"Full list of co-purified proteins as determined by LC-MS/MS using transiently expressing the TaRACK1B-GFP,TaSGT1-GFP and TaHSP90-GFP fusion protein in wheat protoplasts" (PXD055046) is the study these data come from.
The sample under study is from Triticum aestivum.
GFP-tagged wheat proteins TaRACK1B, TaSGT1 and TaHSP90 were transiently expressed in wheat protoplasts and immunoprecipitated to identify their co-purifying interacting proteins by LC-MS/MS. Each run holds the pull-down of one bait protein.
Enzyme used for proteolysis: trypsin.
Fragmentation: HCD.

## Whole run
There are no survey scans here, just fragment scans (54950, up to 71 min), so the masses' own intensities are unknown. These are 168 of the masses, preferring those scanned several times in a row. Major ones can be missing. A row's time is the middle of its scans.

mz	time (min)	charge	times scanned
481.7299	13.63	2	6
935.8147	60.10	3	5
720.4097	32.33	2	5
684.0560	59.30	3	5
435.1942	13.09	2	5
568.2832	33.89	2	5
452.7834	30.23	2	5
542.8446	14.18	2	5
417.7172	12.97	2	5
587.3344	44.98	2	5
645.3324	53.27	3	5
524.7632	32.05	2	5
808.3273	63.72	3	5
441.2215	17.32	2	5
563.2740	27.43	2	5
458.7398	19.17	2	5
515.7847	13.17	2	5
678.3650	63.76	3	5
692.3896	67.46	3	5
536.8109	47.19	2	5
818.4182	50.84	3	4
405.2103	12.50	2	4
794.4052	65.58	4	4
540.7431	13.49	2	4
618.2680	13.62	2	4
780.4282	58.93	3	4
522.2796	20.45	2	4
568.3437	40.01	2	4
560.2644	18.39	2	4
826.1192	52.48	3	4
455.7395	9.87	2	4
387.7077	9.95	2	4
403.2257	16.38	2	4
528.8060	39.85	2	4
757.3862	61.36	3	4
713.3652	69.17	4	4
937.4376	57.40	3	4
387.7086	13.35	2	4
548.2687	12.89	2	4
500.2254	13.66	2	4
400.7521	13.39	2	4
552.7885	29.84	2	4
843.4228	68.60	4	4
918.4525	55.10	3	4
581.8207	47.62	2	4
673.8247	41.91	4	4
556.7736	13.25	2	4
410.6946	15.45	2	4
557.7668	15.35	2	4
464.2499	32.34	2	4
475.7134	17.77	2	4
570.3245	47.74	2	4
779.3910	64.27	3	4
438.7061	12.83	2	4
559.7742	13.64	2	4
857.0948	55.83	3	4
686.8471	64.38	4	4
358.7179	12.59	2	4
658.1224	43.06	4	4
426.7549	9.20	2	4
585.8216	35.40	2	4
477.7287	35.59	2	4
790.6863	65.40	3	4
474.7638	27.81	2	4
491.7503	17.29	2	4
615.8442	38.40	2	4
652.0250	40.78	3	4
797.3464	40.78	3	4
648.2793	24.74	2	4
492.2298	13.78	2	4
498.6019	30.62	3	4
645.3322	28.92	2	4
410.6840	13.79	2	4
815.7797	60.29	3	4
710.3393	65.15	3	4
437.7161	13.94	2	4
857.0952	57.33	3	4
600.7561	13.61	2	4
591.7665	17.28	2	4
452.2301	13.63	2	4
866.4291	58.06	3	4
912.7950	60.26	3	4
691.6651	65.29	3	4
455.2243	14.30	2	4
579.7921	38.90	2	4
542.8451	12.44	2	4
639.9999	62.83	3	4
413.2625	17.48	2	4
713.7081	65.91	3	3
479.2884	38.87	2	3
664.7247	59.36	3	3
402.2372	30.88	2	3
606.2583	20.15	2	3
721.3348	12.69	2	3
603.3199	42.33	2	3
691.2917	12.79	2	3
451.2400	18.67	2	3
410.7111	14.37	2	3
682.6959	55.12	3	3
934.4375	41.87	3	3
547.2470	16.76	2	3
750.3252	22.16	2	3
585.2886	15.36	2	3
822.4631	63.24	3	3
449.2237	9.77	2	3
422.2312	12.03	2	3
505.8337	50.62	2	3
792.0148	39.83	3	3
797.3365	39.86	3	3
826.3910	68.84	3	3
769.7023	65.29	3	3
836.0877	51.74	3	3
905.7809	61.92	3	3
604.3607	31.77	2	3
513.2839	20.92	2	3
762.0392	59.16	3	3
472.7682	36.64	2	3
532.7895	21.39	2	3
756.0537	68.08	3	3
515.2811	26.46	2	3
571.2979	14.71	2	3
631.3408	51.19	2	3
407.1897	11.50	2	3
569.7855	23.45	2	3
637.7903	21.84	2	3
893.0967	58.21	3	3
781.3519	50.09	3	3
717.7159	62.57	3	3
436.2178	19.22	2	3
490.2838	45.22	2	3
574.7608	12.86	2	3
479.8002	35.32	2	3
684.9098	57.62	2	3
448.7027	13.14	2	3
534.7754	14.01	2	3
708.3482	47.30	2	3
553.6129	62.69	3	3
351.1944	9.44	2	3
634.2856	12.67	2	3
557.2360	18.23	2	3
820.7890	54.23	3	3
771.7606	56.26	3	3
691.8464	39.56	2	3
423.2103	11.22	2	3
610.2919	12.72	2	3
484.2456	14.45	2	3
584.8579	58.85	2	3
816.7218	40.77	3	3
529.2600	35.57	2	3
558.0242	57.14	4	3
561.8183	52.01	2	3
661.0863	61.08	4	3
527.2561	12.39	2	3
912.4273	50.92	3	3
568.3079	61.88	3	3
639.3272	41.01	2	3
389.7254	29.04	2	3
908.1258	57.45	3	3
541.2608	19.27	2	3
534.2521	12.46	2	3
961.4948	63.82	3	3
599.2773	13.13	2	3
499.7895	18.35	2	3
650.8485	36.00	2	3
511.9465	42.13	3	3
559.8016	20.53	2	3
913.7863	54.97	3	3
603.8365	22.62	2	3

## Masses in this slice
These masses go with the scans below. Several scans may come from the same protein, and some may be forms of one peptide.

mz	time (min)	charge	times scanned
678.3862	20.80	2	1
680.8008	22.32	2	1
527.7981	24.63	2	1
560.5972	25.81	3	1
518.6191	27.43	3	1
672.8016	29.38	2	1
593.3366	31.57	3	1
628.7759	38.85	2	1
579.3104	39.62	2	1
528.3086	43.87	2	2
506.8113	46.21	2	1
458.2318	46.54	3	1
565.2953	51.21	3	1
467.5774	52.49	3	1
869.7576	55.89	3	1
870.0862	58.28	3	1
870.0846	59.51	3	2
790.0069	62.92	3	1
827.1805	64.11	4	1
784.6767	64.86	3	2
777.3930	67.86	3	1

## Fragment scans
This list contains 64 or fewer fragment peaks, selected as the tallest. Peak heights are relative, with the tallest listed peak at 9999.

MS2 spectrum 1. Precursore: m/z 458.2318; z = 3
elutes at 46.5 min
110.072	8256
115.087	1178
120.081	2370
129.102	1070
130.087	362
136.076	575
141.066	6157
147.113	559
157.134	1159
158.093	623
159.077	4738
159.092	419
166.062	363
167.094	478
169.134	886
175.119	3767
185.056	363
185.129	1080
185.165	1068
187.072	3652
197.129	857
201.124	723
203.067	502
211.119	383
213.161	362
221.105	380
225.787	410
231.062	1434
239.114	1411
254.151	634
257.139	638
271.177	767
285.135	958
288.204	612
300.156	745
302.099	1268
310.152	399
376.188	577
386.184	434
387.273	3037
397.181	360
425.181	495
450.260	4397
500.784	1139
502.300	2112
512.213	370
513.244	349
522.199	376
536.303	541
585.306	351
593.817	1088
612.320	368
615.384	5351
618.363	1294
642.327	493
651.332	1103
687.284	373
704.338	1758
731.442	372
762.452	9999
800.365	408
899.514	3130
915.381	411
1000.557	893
Likeliest peptide: ADDATHFLDVIR [secure, 99%]
Peaks accounted for: 762.452 y(6); 110.072 immonium H; 615.384 y(5); 159.077 a(2); 450.260 y(7)++; 175.119 y(1); 187.072 b(2); 899.514 y(7); 387.273 y(3); 120.081 immonium F; 502.300 y(4); 231.062 int. DD; 239.114 int. TH; 302.099 b(3); 500.784 y(8)++; 651.332 y(11)++; 593.817 y(10)++; 185.165 int. VI-CO; 285.135 int. HF; 1000.557 y(8); 271.177 y(2)-NH3; 257.139 int. HF-CO; 158.093 y(1)-NH3; 288.204 y(2); 376.188 int. FLD; 536.303 y(9)++; 203.067 int. DD-CO; 425.181 int. DATH; 642.327 y(11)-H2O++; 386.184 int. THF; 310.152 int. ATH; 211.119 int. TH-CO; 221.105 int. TH-H2O; 213.161 int. VI; 585.306 y(10)-NH3++; 513.244 int. HFLD

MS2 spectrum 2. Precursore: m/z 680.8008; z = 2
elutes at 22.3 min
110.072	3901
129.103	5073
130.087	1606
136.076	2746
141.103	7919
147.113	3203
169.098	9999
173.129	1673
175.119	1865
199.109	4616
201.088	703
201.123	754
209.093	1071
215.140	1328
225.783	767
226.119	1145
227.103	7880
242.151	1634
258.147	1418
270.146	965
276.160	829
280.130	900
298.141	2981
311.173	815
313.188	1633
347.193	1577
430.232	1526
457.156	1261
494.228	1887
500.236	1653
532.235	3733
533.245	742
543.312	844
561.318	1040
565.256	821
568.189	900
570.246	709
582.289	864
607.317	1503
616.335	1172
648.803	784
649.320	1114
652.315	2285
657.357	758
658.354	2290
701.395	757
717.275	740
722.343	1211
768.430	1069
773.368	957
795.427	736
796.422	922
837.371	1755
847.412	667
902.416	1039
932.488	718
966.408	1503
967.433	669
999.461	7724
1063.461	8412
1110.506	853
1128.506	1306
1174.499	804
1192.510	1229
Likeliest peptide: APEPEDDIM[Oxidation]AEK [secure, 99%]
Peaks accounted for: 169.098 b(2); 1063.461 y(9); 141.103 a(2); 227.103 int. PE; 999.461 y(9)-CH4SO; 129.103 y(1)-H2O; 199.109 int. PE-CO; 532.235 y(9)++; 147.113 y(1); 298.141 b(3); 494.228 y(4); 837.371 y(7); 500.236 y(9)-CH4SO++; 130.087 y(1)-NH3; 347.193 y(3); 430.232 y(4)-CH4SO; 607.317 y(5); 966.408 y(8); 258.147 y(2)-H2O; 1128.506 y(10)-CH4SO; 457.156 int. PEDD; 1192.510 y(10); 722.343 y(6); 209.093 int. PE-H2O; 902.416 y(8)-CH4SO; 270.146 a(3); 773.368 y(7)-CH4SO; 280.130 b(3)-H2O; 543.312 y(5)-CH4SO; 276.160 y(2); 1174.499 y(10)-H2O; 648.803 precursor-CH4SO++; 717.275 int. PEDDIM[Oxidation]; 570.246 int. PEDDI; 201.088 int. AE

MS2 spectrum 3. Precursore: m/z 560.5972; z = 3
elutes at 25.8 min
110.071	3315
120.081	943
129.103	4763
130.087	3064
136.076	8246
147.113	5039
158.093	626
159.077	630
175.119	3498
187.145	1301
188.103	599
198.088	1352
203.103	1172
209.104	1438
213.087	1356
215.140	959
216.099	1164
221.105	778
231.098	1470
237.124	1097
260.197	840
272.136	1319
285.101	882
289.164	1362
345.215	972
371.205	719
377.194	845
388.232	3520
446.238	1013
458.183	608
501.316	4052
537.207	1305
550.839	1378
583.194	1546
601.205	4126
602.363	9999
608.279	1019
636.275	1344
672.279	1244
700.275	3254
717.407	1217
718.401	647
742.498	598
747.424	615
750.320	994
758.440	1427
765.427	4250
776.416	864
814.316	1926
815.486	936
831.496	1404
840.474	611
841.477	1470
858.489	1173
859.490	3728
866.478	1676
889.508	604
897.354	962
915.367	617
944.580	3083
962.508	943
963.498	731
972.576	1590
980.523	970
Likeliest peptide: HM[Oxidation]DGSGVNTYTLVNR [secure, 99%]
Peaks accounted for: 602.363 y(5); 136.076 immonium Y; 765.427 y(6); 601.205 b(6); 501.316 y(4); 388.232 y(3); 175.119 y(1); 110.071 immonium H; 700.275 b(7); 814.316 b(8); 866.478 y(7); 583.194 b(6)-H2O; 289.164 y(2); 198.088 int. NT-H2O; 636.275 b(7)-CH4SO; 272.136 y(2)-NH3; 537.207 b(6)-CH4SO; 187.145 int. TL-CO; 672.279 a(7); 216.099 int. NT; 750.320 b(8)-CH4SO; 980.523 y(8); 897.354 b(9)-H2O; 215.140 int. TL; 962.508 y(8)-H2O; 285.101 b(2); 221.105 b(2)-CH4SO; 963.498 y(8)-NH3; 371.205 y(3)-NH3; 158.093 y(1)-NH3; 915.367 b(9); 747.424 y(6)-H2O; 458.183 b(9)++; 188.103 int. NT-CO

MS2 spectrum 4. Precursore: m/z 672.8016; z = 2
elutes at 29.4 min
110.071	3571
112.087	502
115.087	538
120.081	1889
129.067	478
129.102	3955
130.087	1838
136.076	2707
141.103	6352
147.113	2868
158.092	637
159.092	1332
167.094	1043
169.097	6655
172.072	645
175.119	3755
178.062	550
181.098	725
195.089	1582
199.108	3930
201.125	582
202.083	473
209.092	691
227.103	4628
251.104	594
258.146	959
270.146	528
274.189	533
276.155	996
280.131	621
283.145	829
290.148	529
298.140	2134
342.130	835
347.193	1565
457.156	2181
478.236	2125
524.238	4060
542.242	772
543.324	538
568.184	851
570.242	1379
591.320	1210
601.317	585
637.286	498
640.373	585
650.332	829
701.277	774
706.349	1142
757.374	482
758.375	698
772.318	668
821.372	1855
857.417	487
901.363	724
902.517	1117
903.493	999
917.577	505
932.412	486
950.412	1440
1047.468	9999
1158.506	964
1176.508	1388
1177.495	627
Compared with scan 2, the neutral mass is about 16.00 Da lighter. The peaks in common include scan 2's b(2), b(3), y(1), y(2) and y(3). Shifted by that mass: that scan's y(4) to 478.236, y(5) to 591.320, y(6) to 706.349, y(7) to 821.372, y(8) to 950.412.
Likeliest peptide: APEPEDDIMAEK [secure, 99%]
Peaks accounted for: 1047.468 y(9); 169.097 b(2); 141.103 a(2); 227.103 int. PE; 524.238 b(5); 129.102 y(1)-H2O; 199.108 int. PE-CO; 147.113 y(1); 457.156 int. PEDD; 298.140 b(3); 478.236 y(4); 821.372 y(7); 130.087 y(1)-NH3; 347.193 y(3); 950.412 y(8); 1176.508 y(10); 570.242 int. PEDDI; 591.320 y(5); 706.349 y(6); 276.155 y(2); 1158.506 y(10)-H2O; 258.146 y(2)-H2O; 342.130 int. PED; 209.092 int. PE-H2O; 280.131 b(3)-H2O; 270.146 a(3); 637.286 y(11)++; 932.412 y(8)-H2O

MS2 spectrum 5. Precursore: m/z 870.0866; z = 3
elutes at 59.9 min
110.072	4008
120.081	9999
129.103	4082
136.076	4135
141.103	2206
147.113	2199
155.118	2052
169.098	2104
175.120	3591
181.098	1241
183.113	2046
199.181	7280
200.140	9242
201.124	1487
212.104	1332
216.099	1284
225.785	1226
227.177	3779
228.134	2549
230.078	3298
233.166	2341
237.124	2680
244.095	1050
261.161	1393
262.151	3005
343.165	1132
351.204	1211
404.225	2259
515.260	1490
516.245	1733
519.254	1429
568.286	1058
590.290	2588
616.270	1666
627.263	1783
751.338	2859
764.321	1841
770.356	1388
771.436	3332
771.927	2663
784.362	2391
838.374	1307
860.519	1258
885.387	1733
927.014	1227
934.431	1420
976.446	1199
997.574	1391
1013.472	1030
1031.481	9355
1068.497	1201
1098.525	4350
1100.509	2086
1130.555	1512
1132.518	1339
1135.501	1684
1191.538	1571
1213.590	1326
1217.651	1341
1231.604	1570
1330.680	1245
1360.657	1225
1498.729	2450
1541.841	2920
Likeliest peptide: IIIDSNNNPEHFLTTNPFYDSR with an M+1 precursor [uncertain, 60%]; alternatively IIIDSN[Deamidated]NNPEHFLTTNPFYDSR [outside chance, 20%]; alternatively other [outside chance, 20%]
Either deamidation, or the instrument picked a heavier isotope.
Fragments explained for the first candidate: 120.081 immonium F; 199.181 a(2); 136.076 immonium Y; 110.072 immonium H; 227.177 b(2); 175.120 y(1); 262.151 y(2); 784.362 y(6); 1100.509 y(9); 1213.590 y(10); 1360.657 y(11); 976.446 y(16)++

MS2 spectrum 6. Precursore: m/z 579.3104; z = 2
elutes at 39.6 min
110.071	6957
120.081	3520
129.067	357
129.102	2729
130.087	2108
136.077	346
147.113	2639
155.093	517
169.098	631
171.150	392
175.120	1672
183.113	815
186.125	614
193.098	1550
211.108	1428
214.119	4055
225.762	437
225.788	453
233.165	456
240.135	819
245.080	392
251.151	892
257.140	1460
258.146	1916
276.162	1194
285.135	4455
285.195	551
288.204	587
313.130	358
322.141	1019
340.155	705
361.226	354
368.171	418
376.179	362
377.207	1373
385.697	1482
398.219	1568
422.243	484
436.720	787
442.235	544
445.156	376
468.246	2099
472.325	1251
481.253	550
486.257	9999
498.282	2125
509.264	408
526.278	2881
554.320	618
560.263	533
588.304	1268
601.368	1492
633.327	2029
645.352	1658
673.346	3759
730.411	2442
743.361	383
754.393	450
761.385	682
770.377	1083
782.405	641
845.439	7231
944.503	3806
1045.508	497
Likeliest peptide: GGVVDEEALLR [secure, 99%]
Peaks accounted for: 845.439 y(7); 214.119 b(3); 944.503 y(8); 730.411 y(6); 175.120 y(1); 601.368 y(5); 472.325 y(4); 186.125 a(3); 288.204 y(2); 445.156 int. DEEA

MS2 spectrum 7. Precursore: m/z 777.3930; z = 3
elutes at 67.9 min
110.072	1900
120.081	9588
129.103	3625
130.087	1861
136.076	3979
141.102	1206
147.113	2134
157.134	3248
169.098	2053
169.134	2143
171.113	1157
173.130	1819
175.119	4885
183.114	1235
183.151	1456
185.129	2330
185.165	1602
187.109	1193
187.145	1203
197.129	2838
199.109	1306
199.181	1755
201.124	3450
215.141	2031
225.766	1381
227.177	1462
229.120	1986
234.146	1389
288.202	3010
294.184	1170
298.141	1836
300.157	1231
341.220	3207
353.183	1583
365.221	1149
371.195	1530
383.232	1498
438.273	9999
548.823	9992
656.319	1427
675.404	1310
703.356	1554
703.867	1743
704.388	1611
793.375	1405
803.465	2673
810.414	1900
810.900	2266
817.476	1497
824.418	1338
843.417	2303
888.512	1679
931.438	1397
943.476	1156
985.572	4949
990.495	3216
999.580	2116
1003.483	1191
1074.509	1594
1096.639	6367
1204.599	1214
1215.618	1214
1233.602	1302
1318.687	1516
Likeliest peptide: ALDNGTVAQAALDVFFEEPPPK with an M+1 precursor [uncertain, 50%]; alternatively ALDN[Deamidated]GTVAQAALDVFFEEPPPK [outside chance, 25%]; alternatively other [outside chance, 25%]
Fragments explained for the first candidate: 438.273 y(4); 120.081 immonium F; 129.103 y(1)-H2O; 157.134 a(2); 990.495 y(8); 341.220 y(3); 185.129 b(2); 147.113 y(1); 130.087 y(1)-NH3; 371.195 int. AALD; 300.157 b(3); 1204.599 y(10); 171.113 y(3)++

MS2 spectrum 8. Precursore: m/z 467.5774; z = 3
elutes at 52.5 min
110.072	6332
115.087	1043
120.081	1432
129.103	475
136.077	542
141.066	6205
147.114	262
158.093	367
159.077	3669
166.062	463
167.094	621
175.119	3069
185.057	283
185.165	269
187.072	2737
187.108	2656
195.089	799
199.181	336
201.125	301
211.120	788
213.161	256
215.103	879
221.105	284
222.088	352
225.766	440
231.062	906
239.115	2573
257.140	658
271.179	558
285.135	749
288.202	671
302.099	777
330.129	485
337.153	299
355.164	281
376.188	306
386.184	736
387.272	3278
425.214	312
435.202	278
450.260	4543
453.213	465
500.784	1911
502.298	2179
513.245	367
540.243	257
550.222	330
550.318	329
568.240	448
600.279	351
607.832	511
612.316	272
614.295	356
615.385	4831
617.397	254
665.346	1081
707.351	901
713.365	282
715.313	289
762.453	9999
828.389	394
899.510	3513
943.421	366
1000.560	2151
Likeliest peptide: ADDVTHFLDVIR [secure, 99%]
Peaks accounted for: 762.453 y(6); 110.072 immonium H; 615.385 y(5); 450.260 y(7)++; 159.077 a(2); 899.510 y(7); 387.272 y(3); 175.119 y(1); 187.072 b(2); 187.108 int. DV-CO; 239.115 int. TH; 502.298 y(4); 1000.560 y(8); 500.784 y(8)++; 120.081 immonium F; 665.346 y(11)++; 231.062 int. DD; 215.103 int. DV; 211.120 int. TH-CO; 302.099 b(3); 285.135 int. HF; 386.184 int. THF; 288.202 y(2); 257.140 int. HF-CO; 271.179 y(2)-NH3; 607.832 y(10)++; 330.129 int. DDV; 453.213 int. DVTH; 158.093 y(1)-NH3; 513.245 int. HFLD; 550.318 y(9)++; 376.188 int. FLD; 201.125 int. VT; 221.105 int. TH-H2O; 185.165 int. VI-CO; 213.161 int. VI

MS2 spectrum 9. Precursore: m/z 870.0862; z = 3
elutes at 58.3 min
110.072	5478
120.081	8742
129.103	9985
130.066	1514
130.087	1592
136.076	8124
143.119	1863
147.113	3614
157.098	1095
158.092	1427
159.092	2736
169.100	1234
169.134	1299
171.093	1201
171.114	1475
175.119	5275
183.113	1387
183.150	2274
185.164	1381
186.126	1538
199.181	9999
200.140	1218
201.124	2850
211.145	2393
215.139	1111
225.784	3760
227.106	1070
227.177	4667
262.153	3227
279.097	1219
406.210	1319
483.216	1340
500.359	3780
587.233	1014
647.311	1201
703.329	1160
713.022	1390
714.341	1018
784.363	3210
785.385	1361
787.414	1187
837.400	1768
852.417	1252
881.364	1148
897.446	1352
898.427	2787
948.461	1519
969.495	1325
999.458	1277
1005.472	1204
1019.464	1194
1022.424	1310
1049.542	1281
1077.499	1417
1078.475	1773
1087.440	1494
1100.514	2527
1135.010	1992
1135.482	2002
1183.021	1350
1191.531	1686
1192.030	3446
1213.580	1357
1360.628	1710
Likeliest peptide: IIIDSNN[Deamidated]NPEHFLTTNPFYDSR [outside chance, 25%]; alternatively IIIDSN[Deamidated]NNPEHFLTTNPFYDSR [outside chance, 25%]; alternatively IIIDSNNN[Deamidated]PEHFLTTNPFYDSR [outside chance, 20%]; alternatively IIIDSNNNPEHFLTTNPFYDSR with an M+1 precursor [outside chance, 10%]; alternatively other [outside chance, 20%]
Fragments explained for the first candidate: 199.181 a(2); 120.081 immonium F; 136.076 immonium Y; 110.072 immonium H; 175.119 y(1); 227.177 b(2); 1192.030 y(20)++ isotope; 262.153 y(2); 784.363 y(6); 898.427 y(7); 1100.514 y(9); 1135.010 y(19)++; 1360.628 y(11); 1191.531 y(20)++; 158.092 y(1)-NH3; 1077.499 y(18)++; 1213.580 y(10); 1183.021 y(20)-NH3++; 999.458 y(8); 279.097 int. YD; 881.364 y(7)-NH3; 215.139 int. LT

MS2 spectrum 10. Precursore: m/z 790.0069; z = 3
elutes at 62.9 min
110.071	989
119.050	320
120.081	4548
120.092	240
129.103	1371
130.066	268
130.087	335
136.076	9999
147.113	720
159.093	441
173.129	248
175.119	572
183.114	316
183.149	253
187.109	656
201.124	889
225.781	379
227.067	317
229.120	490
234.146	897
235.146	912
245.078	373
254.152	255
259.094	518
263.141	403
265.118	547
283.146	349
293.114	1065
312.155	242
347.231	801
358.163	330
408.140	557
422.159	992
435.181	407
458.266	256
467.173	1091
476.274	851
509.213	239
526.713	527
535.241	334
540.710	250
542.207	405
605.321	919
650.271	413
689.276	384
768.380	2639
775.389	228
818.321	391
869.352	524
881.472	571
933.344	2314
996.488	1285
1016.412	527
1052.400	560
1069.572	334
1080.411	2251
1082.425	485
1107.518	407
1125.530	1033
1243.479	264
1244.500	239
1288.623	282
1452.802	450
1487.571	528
Likeliest peptide: M[Oxidation]QEHFEDFYEDIYEELSK [secure, 99%]
Peaks accounted for: 136.076 immonium Y; 120.081 immonium F; 768.380 y(6); 933.344 b(7); 1080.411 b(8); 129.103 y(1)-H2O; 996.488 y(8); 467.173 b(7)++; 293.114 int. YE; 1125.530 y(9); 422.159 int. YEE; 110.071 immonium H; 605.321 y(5); 234.146 y(2); 201.124 int. LS; 476.274 y(4); 347.231 y(3); 147.113 y(1); 881.472 y(7); 408.140 int. YED; 265.118 int. YE-CO; 1487.571 b(11); 1016.412 b(8)-CH4SO; 869.352 b(7)-CH4SO; 259.094 int. EE; 229.120 int. DI; 1107.518 y(9)-H2O; 542.207 b(4); 818.321 b(6); 689.276 b(5); 245.078 int. ED; 130.087 y(1)-NH3; 535.241 int. IYEE; 358.163 int. EDI; 227.067 int. ED-H2O; 183.114 int. LS-H2O; 1243.479 b(9); 458.266 y(4)-H2O; 540.710 b(8)++; 173.129 int. LS-CO

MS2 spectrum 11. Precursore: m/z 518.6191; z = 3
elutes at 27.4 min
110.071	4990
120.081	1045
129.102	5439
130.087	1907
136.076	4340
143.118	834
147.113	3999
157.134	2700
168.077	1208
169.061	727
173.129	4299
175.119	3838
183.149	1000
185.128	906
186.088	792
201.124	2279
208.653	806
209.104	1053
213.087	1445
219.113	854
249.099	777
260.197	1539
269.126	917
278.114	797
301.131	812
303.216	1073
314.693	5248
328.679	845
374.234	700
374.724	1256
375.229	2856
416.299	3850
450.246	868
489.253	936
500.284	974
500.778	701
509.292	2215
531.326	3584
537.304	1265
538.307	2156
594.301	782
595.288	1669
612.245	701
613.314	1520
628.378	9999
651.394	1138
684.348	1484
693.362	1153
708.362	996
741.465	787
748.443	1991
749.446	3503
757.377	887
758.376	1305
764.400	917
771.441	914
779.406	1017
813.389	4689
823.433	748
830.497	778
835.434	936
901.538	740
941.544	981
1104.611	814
Likeliest peptide: ALQHYAELPDIKR [secure, 99%]
Peaks accounted for: 628.378 y(5); 314.693 y(5)++; 110.071 immonium H; 813.389 b(7); 136.076 immonium Y; 416.299 y(3); 175.119 y(1); 531.326 y(4); 157.134 a(2); 613.314 b(5); 684.348 b(6); 213.087 int. PD; 303.216 y(2); 941.544 y(8); 185.128 b(2); 450.246 b(4); 1104.611 y(9); 301.131 int. HY; 208.653 y(3)++; 741.465 y(6)

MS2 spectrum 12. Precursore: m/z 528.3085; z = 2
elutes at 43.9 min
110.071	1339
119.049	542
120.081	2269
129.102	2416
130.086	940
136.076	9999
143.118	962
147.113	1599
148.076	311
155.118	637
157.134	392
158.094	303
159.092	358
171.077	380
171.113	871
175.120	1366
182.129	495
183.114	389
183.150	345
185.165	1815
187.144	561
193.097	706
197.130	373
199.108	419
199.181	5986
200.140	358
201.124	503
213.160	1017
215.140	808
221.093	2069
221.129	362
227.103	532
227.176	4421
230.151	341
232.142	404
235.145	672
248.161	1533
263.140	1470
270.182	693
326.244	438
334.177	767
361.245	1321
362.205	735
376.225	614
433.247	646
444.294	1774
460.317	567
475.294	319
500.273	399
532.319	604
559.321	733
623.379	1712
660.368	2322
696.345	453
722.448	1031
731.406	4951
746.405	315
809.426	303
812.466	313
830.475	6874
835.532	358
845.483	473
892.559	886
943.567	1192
Likeliest peptide: YGLVYVITK [secure, 99%]
Peaks accounted for: 136.076 immonium Y; 129.102 y(1)-H2O; 221.093 b(2); 623.379 y(5); 147.113 y(1); 248.161 y(2); 361.245 y(3); 722.448 y(6); 130.086 y(1)-NH3; 892.559 y(8); 334.177 b(3); 193.097 a(2); 270.182 int. GLV; 433.247 b(4); 376.225 int. LVY; 460.317 y(4); 835.532 y(7); 230.151 y(2)-H2O; 475.294 int. LVYV

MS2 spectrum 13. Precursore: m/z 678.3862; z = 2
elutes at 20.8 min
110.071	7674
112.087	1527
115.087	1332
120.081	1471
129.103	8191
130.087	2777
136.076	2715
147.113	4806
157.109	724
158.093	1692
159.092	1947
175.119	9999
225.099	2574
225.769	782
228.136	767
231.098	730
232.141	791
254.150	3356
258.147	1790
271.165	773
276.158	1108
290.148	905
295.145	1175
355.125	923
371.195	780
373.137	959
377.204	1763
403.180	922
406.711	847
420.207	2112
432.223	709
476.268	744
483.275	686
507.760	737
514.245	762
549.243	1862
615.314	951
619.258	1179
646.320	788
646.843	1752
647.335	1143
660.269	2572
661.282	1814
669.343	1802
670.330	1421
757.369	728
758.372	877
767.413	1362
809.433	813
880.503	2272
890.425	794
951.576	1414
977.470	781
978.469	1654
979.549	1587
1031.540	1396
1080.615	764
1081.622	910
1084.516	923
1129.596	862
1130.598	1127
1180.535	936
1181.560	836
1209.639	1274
Likeliest peptide: AAGGGRPTVLVTEK [probable, 90%]
Peaks accounted for: 129.103 y(1)-H2O; 147.113 y(1); 130.087 y(1)-NH3; 880.503 b(10); 258.147 y(2)-H2O; 377.204 y(3); 979.549 b(11); 112.087 immonium R-NH3; 951.576 a(11); 767.413 b(9); 115.087 a(2); 1209.639 b(13); 276.158 y(2); 1081.622 y(10)-H2O; 1080.615 b(12); 476.268 y(4)

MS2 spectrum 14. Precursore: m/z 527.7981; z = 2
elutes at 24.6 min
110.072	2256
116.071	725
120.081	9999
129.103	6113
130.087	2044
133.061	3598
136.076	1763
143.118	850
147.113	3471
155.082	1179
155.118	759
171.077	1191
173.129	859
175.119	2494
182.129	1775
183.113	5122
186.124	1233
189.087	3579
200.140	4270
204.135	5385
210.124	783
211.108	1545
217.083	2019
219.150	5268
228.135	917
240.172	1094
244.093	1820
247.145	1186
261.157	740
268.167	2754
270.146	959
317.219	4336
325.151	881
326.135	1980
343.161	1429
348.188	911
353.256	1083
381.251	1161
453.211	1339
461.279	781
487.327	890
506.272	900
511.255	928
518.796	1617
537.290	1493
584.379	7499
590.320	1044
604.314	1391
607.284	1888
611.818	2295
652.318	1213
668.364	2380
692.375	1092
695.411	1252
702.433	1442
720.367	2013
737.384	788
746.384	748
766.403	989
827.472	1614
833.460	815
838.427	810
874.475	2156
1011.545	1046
Likeliest peptide: QVDQPGIIGK [secure, 99%]
Peaks accounted for: 584.379 y(6); 129.103 y(1)-H2O; 204.135 y(2); 317.219 y(3); 200.140 a(2); 147.113 y(1); 268.167 int. PGI; 130.087 y(1)-NH3; 720.367 b(7)-H2O; 326.135 b(3)-NH3; 607.284 b(6)-H2O; 518.796 precursor-H2O++; 827.472 y(8); 211.108 b(2)-NH3; 343.161 b(3); 453.211 b(4)-H2O; 695.411 y(7)-NH3; 186.124 y(2)-H2O; 381.251 int. PGII; 228.135 b(2); 487.327 y(5); 325.151 b(3)-H2O; 833.460 b(8)-H2O; 210.124 b(2)-H2O

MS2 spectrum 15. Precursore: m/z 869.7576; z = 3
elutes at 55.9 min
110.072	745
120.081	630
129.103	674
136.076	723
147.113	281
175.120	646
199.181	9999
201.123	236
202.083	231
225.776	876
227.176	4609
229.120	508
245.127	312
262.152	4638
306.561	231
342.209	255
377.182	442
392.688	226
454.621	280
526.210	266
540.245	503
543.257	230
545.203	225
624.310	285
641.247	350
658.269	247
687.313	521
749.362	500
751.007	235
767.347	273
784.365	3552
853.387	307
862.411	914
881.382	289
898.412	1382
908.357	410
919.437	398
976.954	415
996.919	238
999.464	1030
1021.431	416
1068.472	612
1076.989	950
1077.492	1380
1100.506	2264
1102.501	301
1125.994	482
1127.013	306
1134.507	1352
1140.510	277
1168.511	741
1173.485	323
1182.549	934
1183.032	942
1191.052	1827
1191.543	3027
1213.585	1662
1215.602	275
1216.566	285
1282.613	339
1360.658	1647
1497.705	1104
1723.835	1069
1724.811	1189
Likeliest peptide: IIIDSNNNPEHFLTTNPFYDSR [secure, 99%]
Peaks accounted for: 199.181 a(2); 262.152 y(2); 227.176 b(2); 784.365 y(6); 1100.506 y(9); 1191.052 y(20)++; 1213.585 y(10); 1360.658 y(11); 898.412 y(7); 1077.492 y(18)++ isotope; 1134.507 y(19)++; 1497.705 y(12); 1723.835 y(14); 999.464 y(8); 1076.989 y(18)++; 1182.549 y(20)-NH3++; 862.411 y(14)++; 110.072 immonium H; 136.076 immonium Y; 175.120 y(1); 120.081 immonium F; 1068.472 y(18)-NH3++; 687.313 y(5); 229.120 int. ID; 540.245 y(4); 749.362 y(12)++; 1125.994 y(19)-NH3++; 377.182 y(3); 919.437 y(15)++; 245.127 y(2)-NH3; 881.382 y(7)-NH3; 624.310 b(11)++; 767.347 y(6)-NH3; 201.123 int. ID-CO; 202.083 int. SN; 392.688 y(6)++

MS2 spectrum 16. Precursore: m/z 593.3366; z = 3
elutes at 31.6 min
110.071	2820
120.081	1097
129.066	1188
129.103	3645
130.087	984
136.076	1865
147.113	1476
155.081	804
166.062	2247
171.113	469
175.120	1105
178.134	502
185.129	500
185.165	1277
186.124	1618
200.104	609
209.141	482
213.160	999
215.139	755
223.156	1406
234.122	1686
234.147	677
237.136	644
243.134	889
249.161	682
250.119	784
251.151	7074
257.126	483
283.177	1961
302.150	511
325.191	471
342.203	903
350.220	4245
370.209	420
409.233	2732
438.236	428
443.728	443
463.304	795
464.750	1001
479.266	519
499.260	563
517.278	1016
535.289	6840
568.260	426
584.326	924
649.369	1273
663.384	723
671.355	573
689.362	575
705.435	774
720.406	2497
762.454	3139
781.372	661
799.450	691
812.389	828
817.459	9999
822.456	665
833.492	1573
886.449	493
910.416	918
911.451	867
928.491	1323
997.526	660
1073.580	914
Likeliest peptide: LHVIELGAQPGKPGFSK [secure, 99%]
Peaks accounted for: 817.459 y(8); 251.151 b(2); 535.289 y(5); 350.220 b(3); 129.103 y(1)-H2O; 762.454 b(7); 110.071 immonium H; 409.233 y(8)++; 720.406 y(7); 283.177 int. PGK; 186.124 int. GK; 833.492 b(8); 147.113 y(1); 223.156 a(2); 928.491 y(9)-NH3; 185.165 int. VI-CO; 129.066 int. GA; 120.081 immonium F; 517.278 y(5)-H2O; 464.750 y(9)-NH3++; 213.160 int. VI; 130.087 y(1)-NH3; 1073.580 y(11); 342.203 int. VIE; 243.134 int. IE; 155.081 int. PG; 463.304 b(4); 705.435 b(6); 215.139 int. IE-CO; 663.384 y(6); 799.450 y(8)-H2O; 234.147 y(2); 237.136 int. HV; 200.104 int. AQ; 479.266 int. HVIE; 302.150 int. PGF; 257.126 int. GAQ; 209.141 int. HV-CO; 171.113 int. LG; 438.236 y(4); 370.209 int. LGAQ

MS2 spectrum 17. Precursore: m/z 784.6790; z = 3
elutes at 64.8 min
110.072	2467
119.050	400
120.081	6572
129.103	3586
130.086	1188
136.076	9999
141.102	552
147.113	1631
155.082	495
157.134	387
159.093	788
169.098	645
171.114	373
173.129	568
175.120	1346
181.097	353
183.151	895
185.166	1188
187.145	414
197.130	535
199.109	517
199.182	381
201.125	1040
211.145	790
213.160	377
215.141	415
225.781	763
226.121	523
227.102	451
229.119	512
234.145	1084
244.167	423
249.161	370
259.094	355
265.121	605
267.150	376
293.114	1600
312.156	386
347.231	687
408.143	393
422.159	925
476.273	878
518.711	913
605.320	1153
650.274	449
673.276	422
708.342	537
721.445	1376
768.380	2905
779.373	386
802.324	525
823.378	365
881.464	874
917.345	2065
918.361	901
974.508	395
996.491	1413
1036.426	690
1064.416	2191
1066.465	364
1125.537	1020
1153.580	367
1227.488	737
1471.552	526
Against scan 10, the neutral mass is about 15.98 Da lighter. Shared peaks include that scan's y(2), y(3), y(4), y(5), y(6), y(7), y(8) and y(9). Shifted by that mass: scan 10's b(5) to 673.276, b(6) to 802.324, b(7) to 917.345, b(8) to 1064.416, b(9) to 1227.488.
Likeliest peptide: MQEHFEDFYEDIYEELSK [probable, 90%]
Peaks accounted for: 136.076 immonium Y; 120.081 immonium F; 129.103 y(1)-H2O; 768.380 y(6); 110.072 immonium H; 1064.416 b(8); 917.345 b(7); 147.113 y(1); 293.114 int. YE; 996.491 y(8); 130.086 y(1)-NH3; 605.320 y(5); 234.145 y(2); 201.125 int. LS; 1125.537 y(9); 422.159 int. YEE; 476.273 y(4); 881.464 y(7); 1227.488 b(9); 1036.426 a(8); 347.231 y(3); 265.121 int. YE-CO; 173.129 int. LS-CO; 1471.552 b(11); 802.324 b(6); 229.119 int. DI; 673.276 b(5); 408.143 int. YED; 259.094 int. EE

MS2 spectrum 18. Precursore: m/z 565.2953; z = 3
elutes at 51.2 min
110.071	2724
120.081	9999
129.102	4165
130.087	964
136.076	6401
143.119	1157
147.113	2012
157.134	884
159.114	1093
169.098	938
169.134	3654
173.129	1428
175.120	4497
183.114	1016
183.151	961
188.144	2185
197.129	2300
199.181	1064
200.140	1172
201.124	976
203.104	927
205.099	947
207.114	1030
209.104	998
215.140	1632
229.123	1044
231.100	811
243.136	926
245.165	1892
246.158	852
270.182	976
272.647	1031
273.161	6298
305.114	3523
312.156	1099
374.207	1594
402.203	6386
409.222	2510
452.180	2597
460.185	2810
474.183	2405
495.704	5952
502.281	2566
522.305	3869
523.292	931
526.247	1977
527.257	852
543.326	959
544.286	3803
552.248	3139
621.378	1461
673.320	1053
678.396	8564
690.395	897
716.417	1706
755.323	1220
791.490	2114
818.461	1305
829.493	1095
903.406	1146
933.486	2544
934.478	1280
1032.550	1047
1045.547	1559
Likeliest peptide: AHM[Oxidation]GIFTELGVLYAR [secure, 99%]
Peaks accounted for: 120.081 immonium F; 678.396 y(6); 136.076 immonium Y; 175.120 y(1); 522.305 y(4); 110.071 immonium H; 502.281 y(9)-H2O++; 409.222 y(3); 791.490 y(7); 526.247 b(5); 621.378 y(5); 903.406 b(8); 673.320 b(6); 209.104 b(2); 270.182 int. LGV; 246.158 y(2)

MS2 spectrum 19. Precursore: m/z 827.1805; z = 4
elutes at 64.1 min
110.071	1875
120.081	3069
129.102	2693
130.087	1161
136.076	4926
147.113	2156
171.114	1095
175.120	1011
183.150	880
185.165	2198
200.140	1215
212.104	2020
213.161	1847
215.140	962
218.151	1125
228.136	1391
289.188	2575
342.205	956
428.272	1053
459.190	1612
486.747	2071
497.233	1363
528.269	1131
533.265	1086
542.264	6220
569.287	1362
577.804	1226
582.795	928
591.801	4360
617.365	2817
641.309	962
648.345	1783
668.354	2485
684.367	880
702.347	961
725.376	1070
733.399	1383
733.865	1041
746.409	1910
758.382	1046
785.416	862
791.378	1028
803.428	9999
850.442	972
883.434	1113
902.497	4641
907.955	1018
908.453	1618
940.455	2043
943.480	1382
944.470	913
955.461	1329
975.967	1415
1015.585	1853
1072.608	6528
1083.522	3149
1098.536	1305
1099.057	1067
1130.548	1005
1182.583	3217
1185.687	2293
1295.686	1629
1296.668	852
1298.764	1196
Likeliest peptide: no confident match

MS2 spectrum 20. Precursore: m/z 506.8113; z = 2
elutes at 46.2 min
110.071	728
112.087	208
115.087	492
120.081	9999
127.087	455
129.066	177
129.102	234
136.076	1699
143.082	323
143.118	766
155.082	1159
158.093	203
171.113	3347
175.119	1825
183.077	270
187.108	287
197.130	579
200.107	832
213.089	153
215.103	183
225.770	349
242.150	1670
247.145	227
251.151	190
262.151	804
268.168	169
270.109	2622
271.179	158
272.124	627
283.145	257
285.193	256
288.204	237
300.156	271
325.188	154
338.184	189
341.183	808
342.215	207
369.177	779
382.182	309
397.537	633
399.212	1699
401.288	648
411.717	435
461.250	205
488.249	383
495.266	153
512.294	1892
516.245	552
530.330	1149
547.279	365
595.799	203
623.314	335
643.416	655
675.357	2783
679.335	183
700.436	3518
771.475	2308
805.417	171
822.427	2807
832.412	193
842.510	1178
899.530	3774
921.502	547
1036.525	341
Likeliest peptide: LGAAGLELLR [secure, 99%]
Peaks accounted for: 899.530 y(9); 700.436 y(6); 171.113 b(2); 771.475 y(7); 175.119 y(1); 242.150 b(3); 842.510 y(8); 530.330 y(4); 143.118 a(2); 643.416 y(5); 401.288 y(3); 300.156 int. GLE; 288.204 y(2); 112.087 immonium R-NH3; 158.093 y(1)-NH3; 271.179 y(2)-NH3

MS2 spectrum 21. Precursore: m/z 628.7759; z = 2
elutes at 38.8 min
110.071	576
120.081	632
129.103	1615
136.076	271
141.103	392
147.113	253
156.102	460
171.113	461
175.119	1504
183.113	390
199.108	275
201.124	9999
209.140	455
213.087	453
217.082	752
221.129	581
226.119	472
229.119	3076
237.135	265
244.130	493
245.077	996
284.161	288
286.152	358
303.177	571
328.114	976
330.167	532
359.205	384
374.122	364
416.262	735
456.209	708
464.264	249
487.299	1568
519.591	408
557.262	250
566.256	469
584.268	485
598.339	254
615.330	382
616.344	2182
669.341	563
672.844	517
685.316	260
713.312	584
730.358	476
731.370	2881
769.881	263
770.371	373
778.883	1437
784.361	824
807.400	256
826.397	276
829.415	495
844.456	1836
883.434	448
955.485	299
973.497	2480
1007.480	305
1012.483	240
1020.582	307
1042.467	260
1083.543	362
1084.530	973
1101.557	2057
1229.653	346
Likeliest peptide: DEEVDYFPSR [probable, 90%]
Peaks accounted for: 175.119 y(1); 245.077 b(2); 784.361 y(6); 217.082 a(2); 120.081 immonium F; 669.341 y(5); 883.434 y(7); 359.205 y(3); 374.122 b(3); 136.076 immonium Y; 1012.483 y(8)
Apparently also in the isolation window: DITPDDKQELDEALQR (3+, m/z 629.31): 229.119 b(2); 303.177 y(2); 330.167 b(3); 416.262 y(3); 487.299 y(4); 616.344 y(5); 731.370 y(6); 844.456 y(7); 973.497 y(8); 1042.467 b(9); 1101.557 y(9); 1229.653 y(10)

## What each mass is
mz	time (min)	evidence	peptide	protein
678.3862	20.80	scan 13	AAGGGRPTVLVTEK	D-3-phosphoglycerate dehydrogenase (A0A3B6RNB7)
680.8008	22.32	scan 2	APEPEDDIM[Oxidation]AEK	AAA+ ATPase domain-containing protein (A0A9R1MW18)
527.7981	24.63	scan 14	QVDQPGIIGK	D-3-phosphoglycerate dehydrogenase (A0A3B6RNB7)
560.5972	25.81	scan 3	HM[Oxidation]DGSGVNTYTLVNR	CAT1
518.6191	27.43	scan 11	ALQHYAELPDIKR	Clathrin heavy chain (A0A3B6HT79)
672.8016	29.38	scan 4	APEPEDDIMAEK	AAA+ ATPase domain-containing protein (A0A9R1MW18)
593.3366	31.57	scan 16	LHVIELGAQPGKPGFSK	Clathrin heavy chain (A0A3B6HT79)
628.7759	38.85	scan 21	DEEVDYFPSR	CAT1
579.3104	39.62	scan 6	GGVVDEEALLR	D-3-phosphoglycerate dehydrogenase (A0A3B6RNB7)
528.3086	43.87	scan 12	YGLVYVITK	Clathrin heavy chain (A0A3B6HT79)
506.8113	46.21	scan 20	LGAAGLELLR	D-3-phosphoglycerate dehydrogenase (A0A3B6RNB7)
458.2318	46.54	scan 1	ADDATHFLDVIR	Clathrin heavy chain (A0A3B6HT79)
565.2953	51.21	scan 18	AHM[Oxidation]GIFTELGVLYAR	Clathrin heavy chain (A0A3B6HT79)
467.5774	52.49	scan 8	ADDVTHFLDVIR	a variant or close relative of Clathrin heavy chain (A0A3B6HT79)
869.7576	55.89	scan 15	IIIDSNNNPEHFLTTNPFYDSR	Clathrin heavy chain (A0A3B6HT79)
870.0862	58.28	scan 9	IIIDSNN[Deamidated]NPEHFLTTNPFYDSR (only a guess)	Clathrin heavy chain (A0A3B6HT79), if the peptide is right
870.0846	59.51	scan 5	IIIDSNNNPEHFLTTNPFYDSR with an M+1 precursor (uncertain)	Clathrin heavy chain (A0A3B6HT79), if the peptide is right
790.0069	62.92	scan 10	M[Oxidation]QEHFEDFYEDIYEELSK	Uncharacterized protein (A0A3B5Z450)
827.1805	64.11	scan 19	unknown	-
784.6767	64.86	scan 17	MQEHFEDFYEDIYEELSK	Uncharacterized protein (A0A3B5Z450)
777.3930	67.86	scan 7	ALDNGTVAQAALDVFFEEPPPK with an M+1 precursor (uncertain)	D-3-phosphoglycerate dehydrogenase (A0A3B6RNB7), if the peptide is right

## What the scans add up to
- Scans 1, 8, 11, 12, 15, 16 and 18: 7 peptides of Clathrin heavy chain (LOC123086338, A0A3B6HT79) or of its close relatives. Scans 5 and 9 may belong here too.
- Scans 3 and 21: 2 peptides of Catalase-1 (CAT1, Q43206). These scans cover residues 201-215 and 387-396 of its 492 residues.
- Scans 6, 13, 14 and 20: 4 peptides of D-3-phosphoglycerate dehydrogenase (LOC123149377, A0A3B6RNB7). These scans cover residues 65-88, 301-311 and 545-554 of its 612 residues. Scan 7 may belong here too.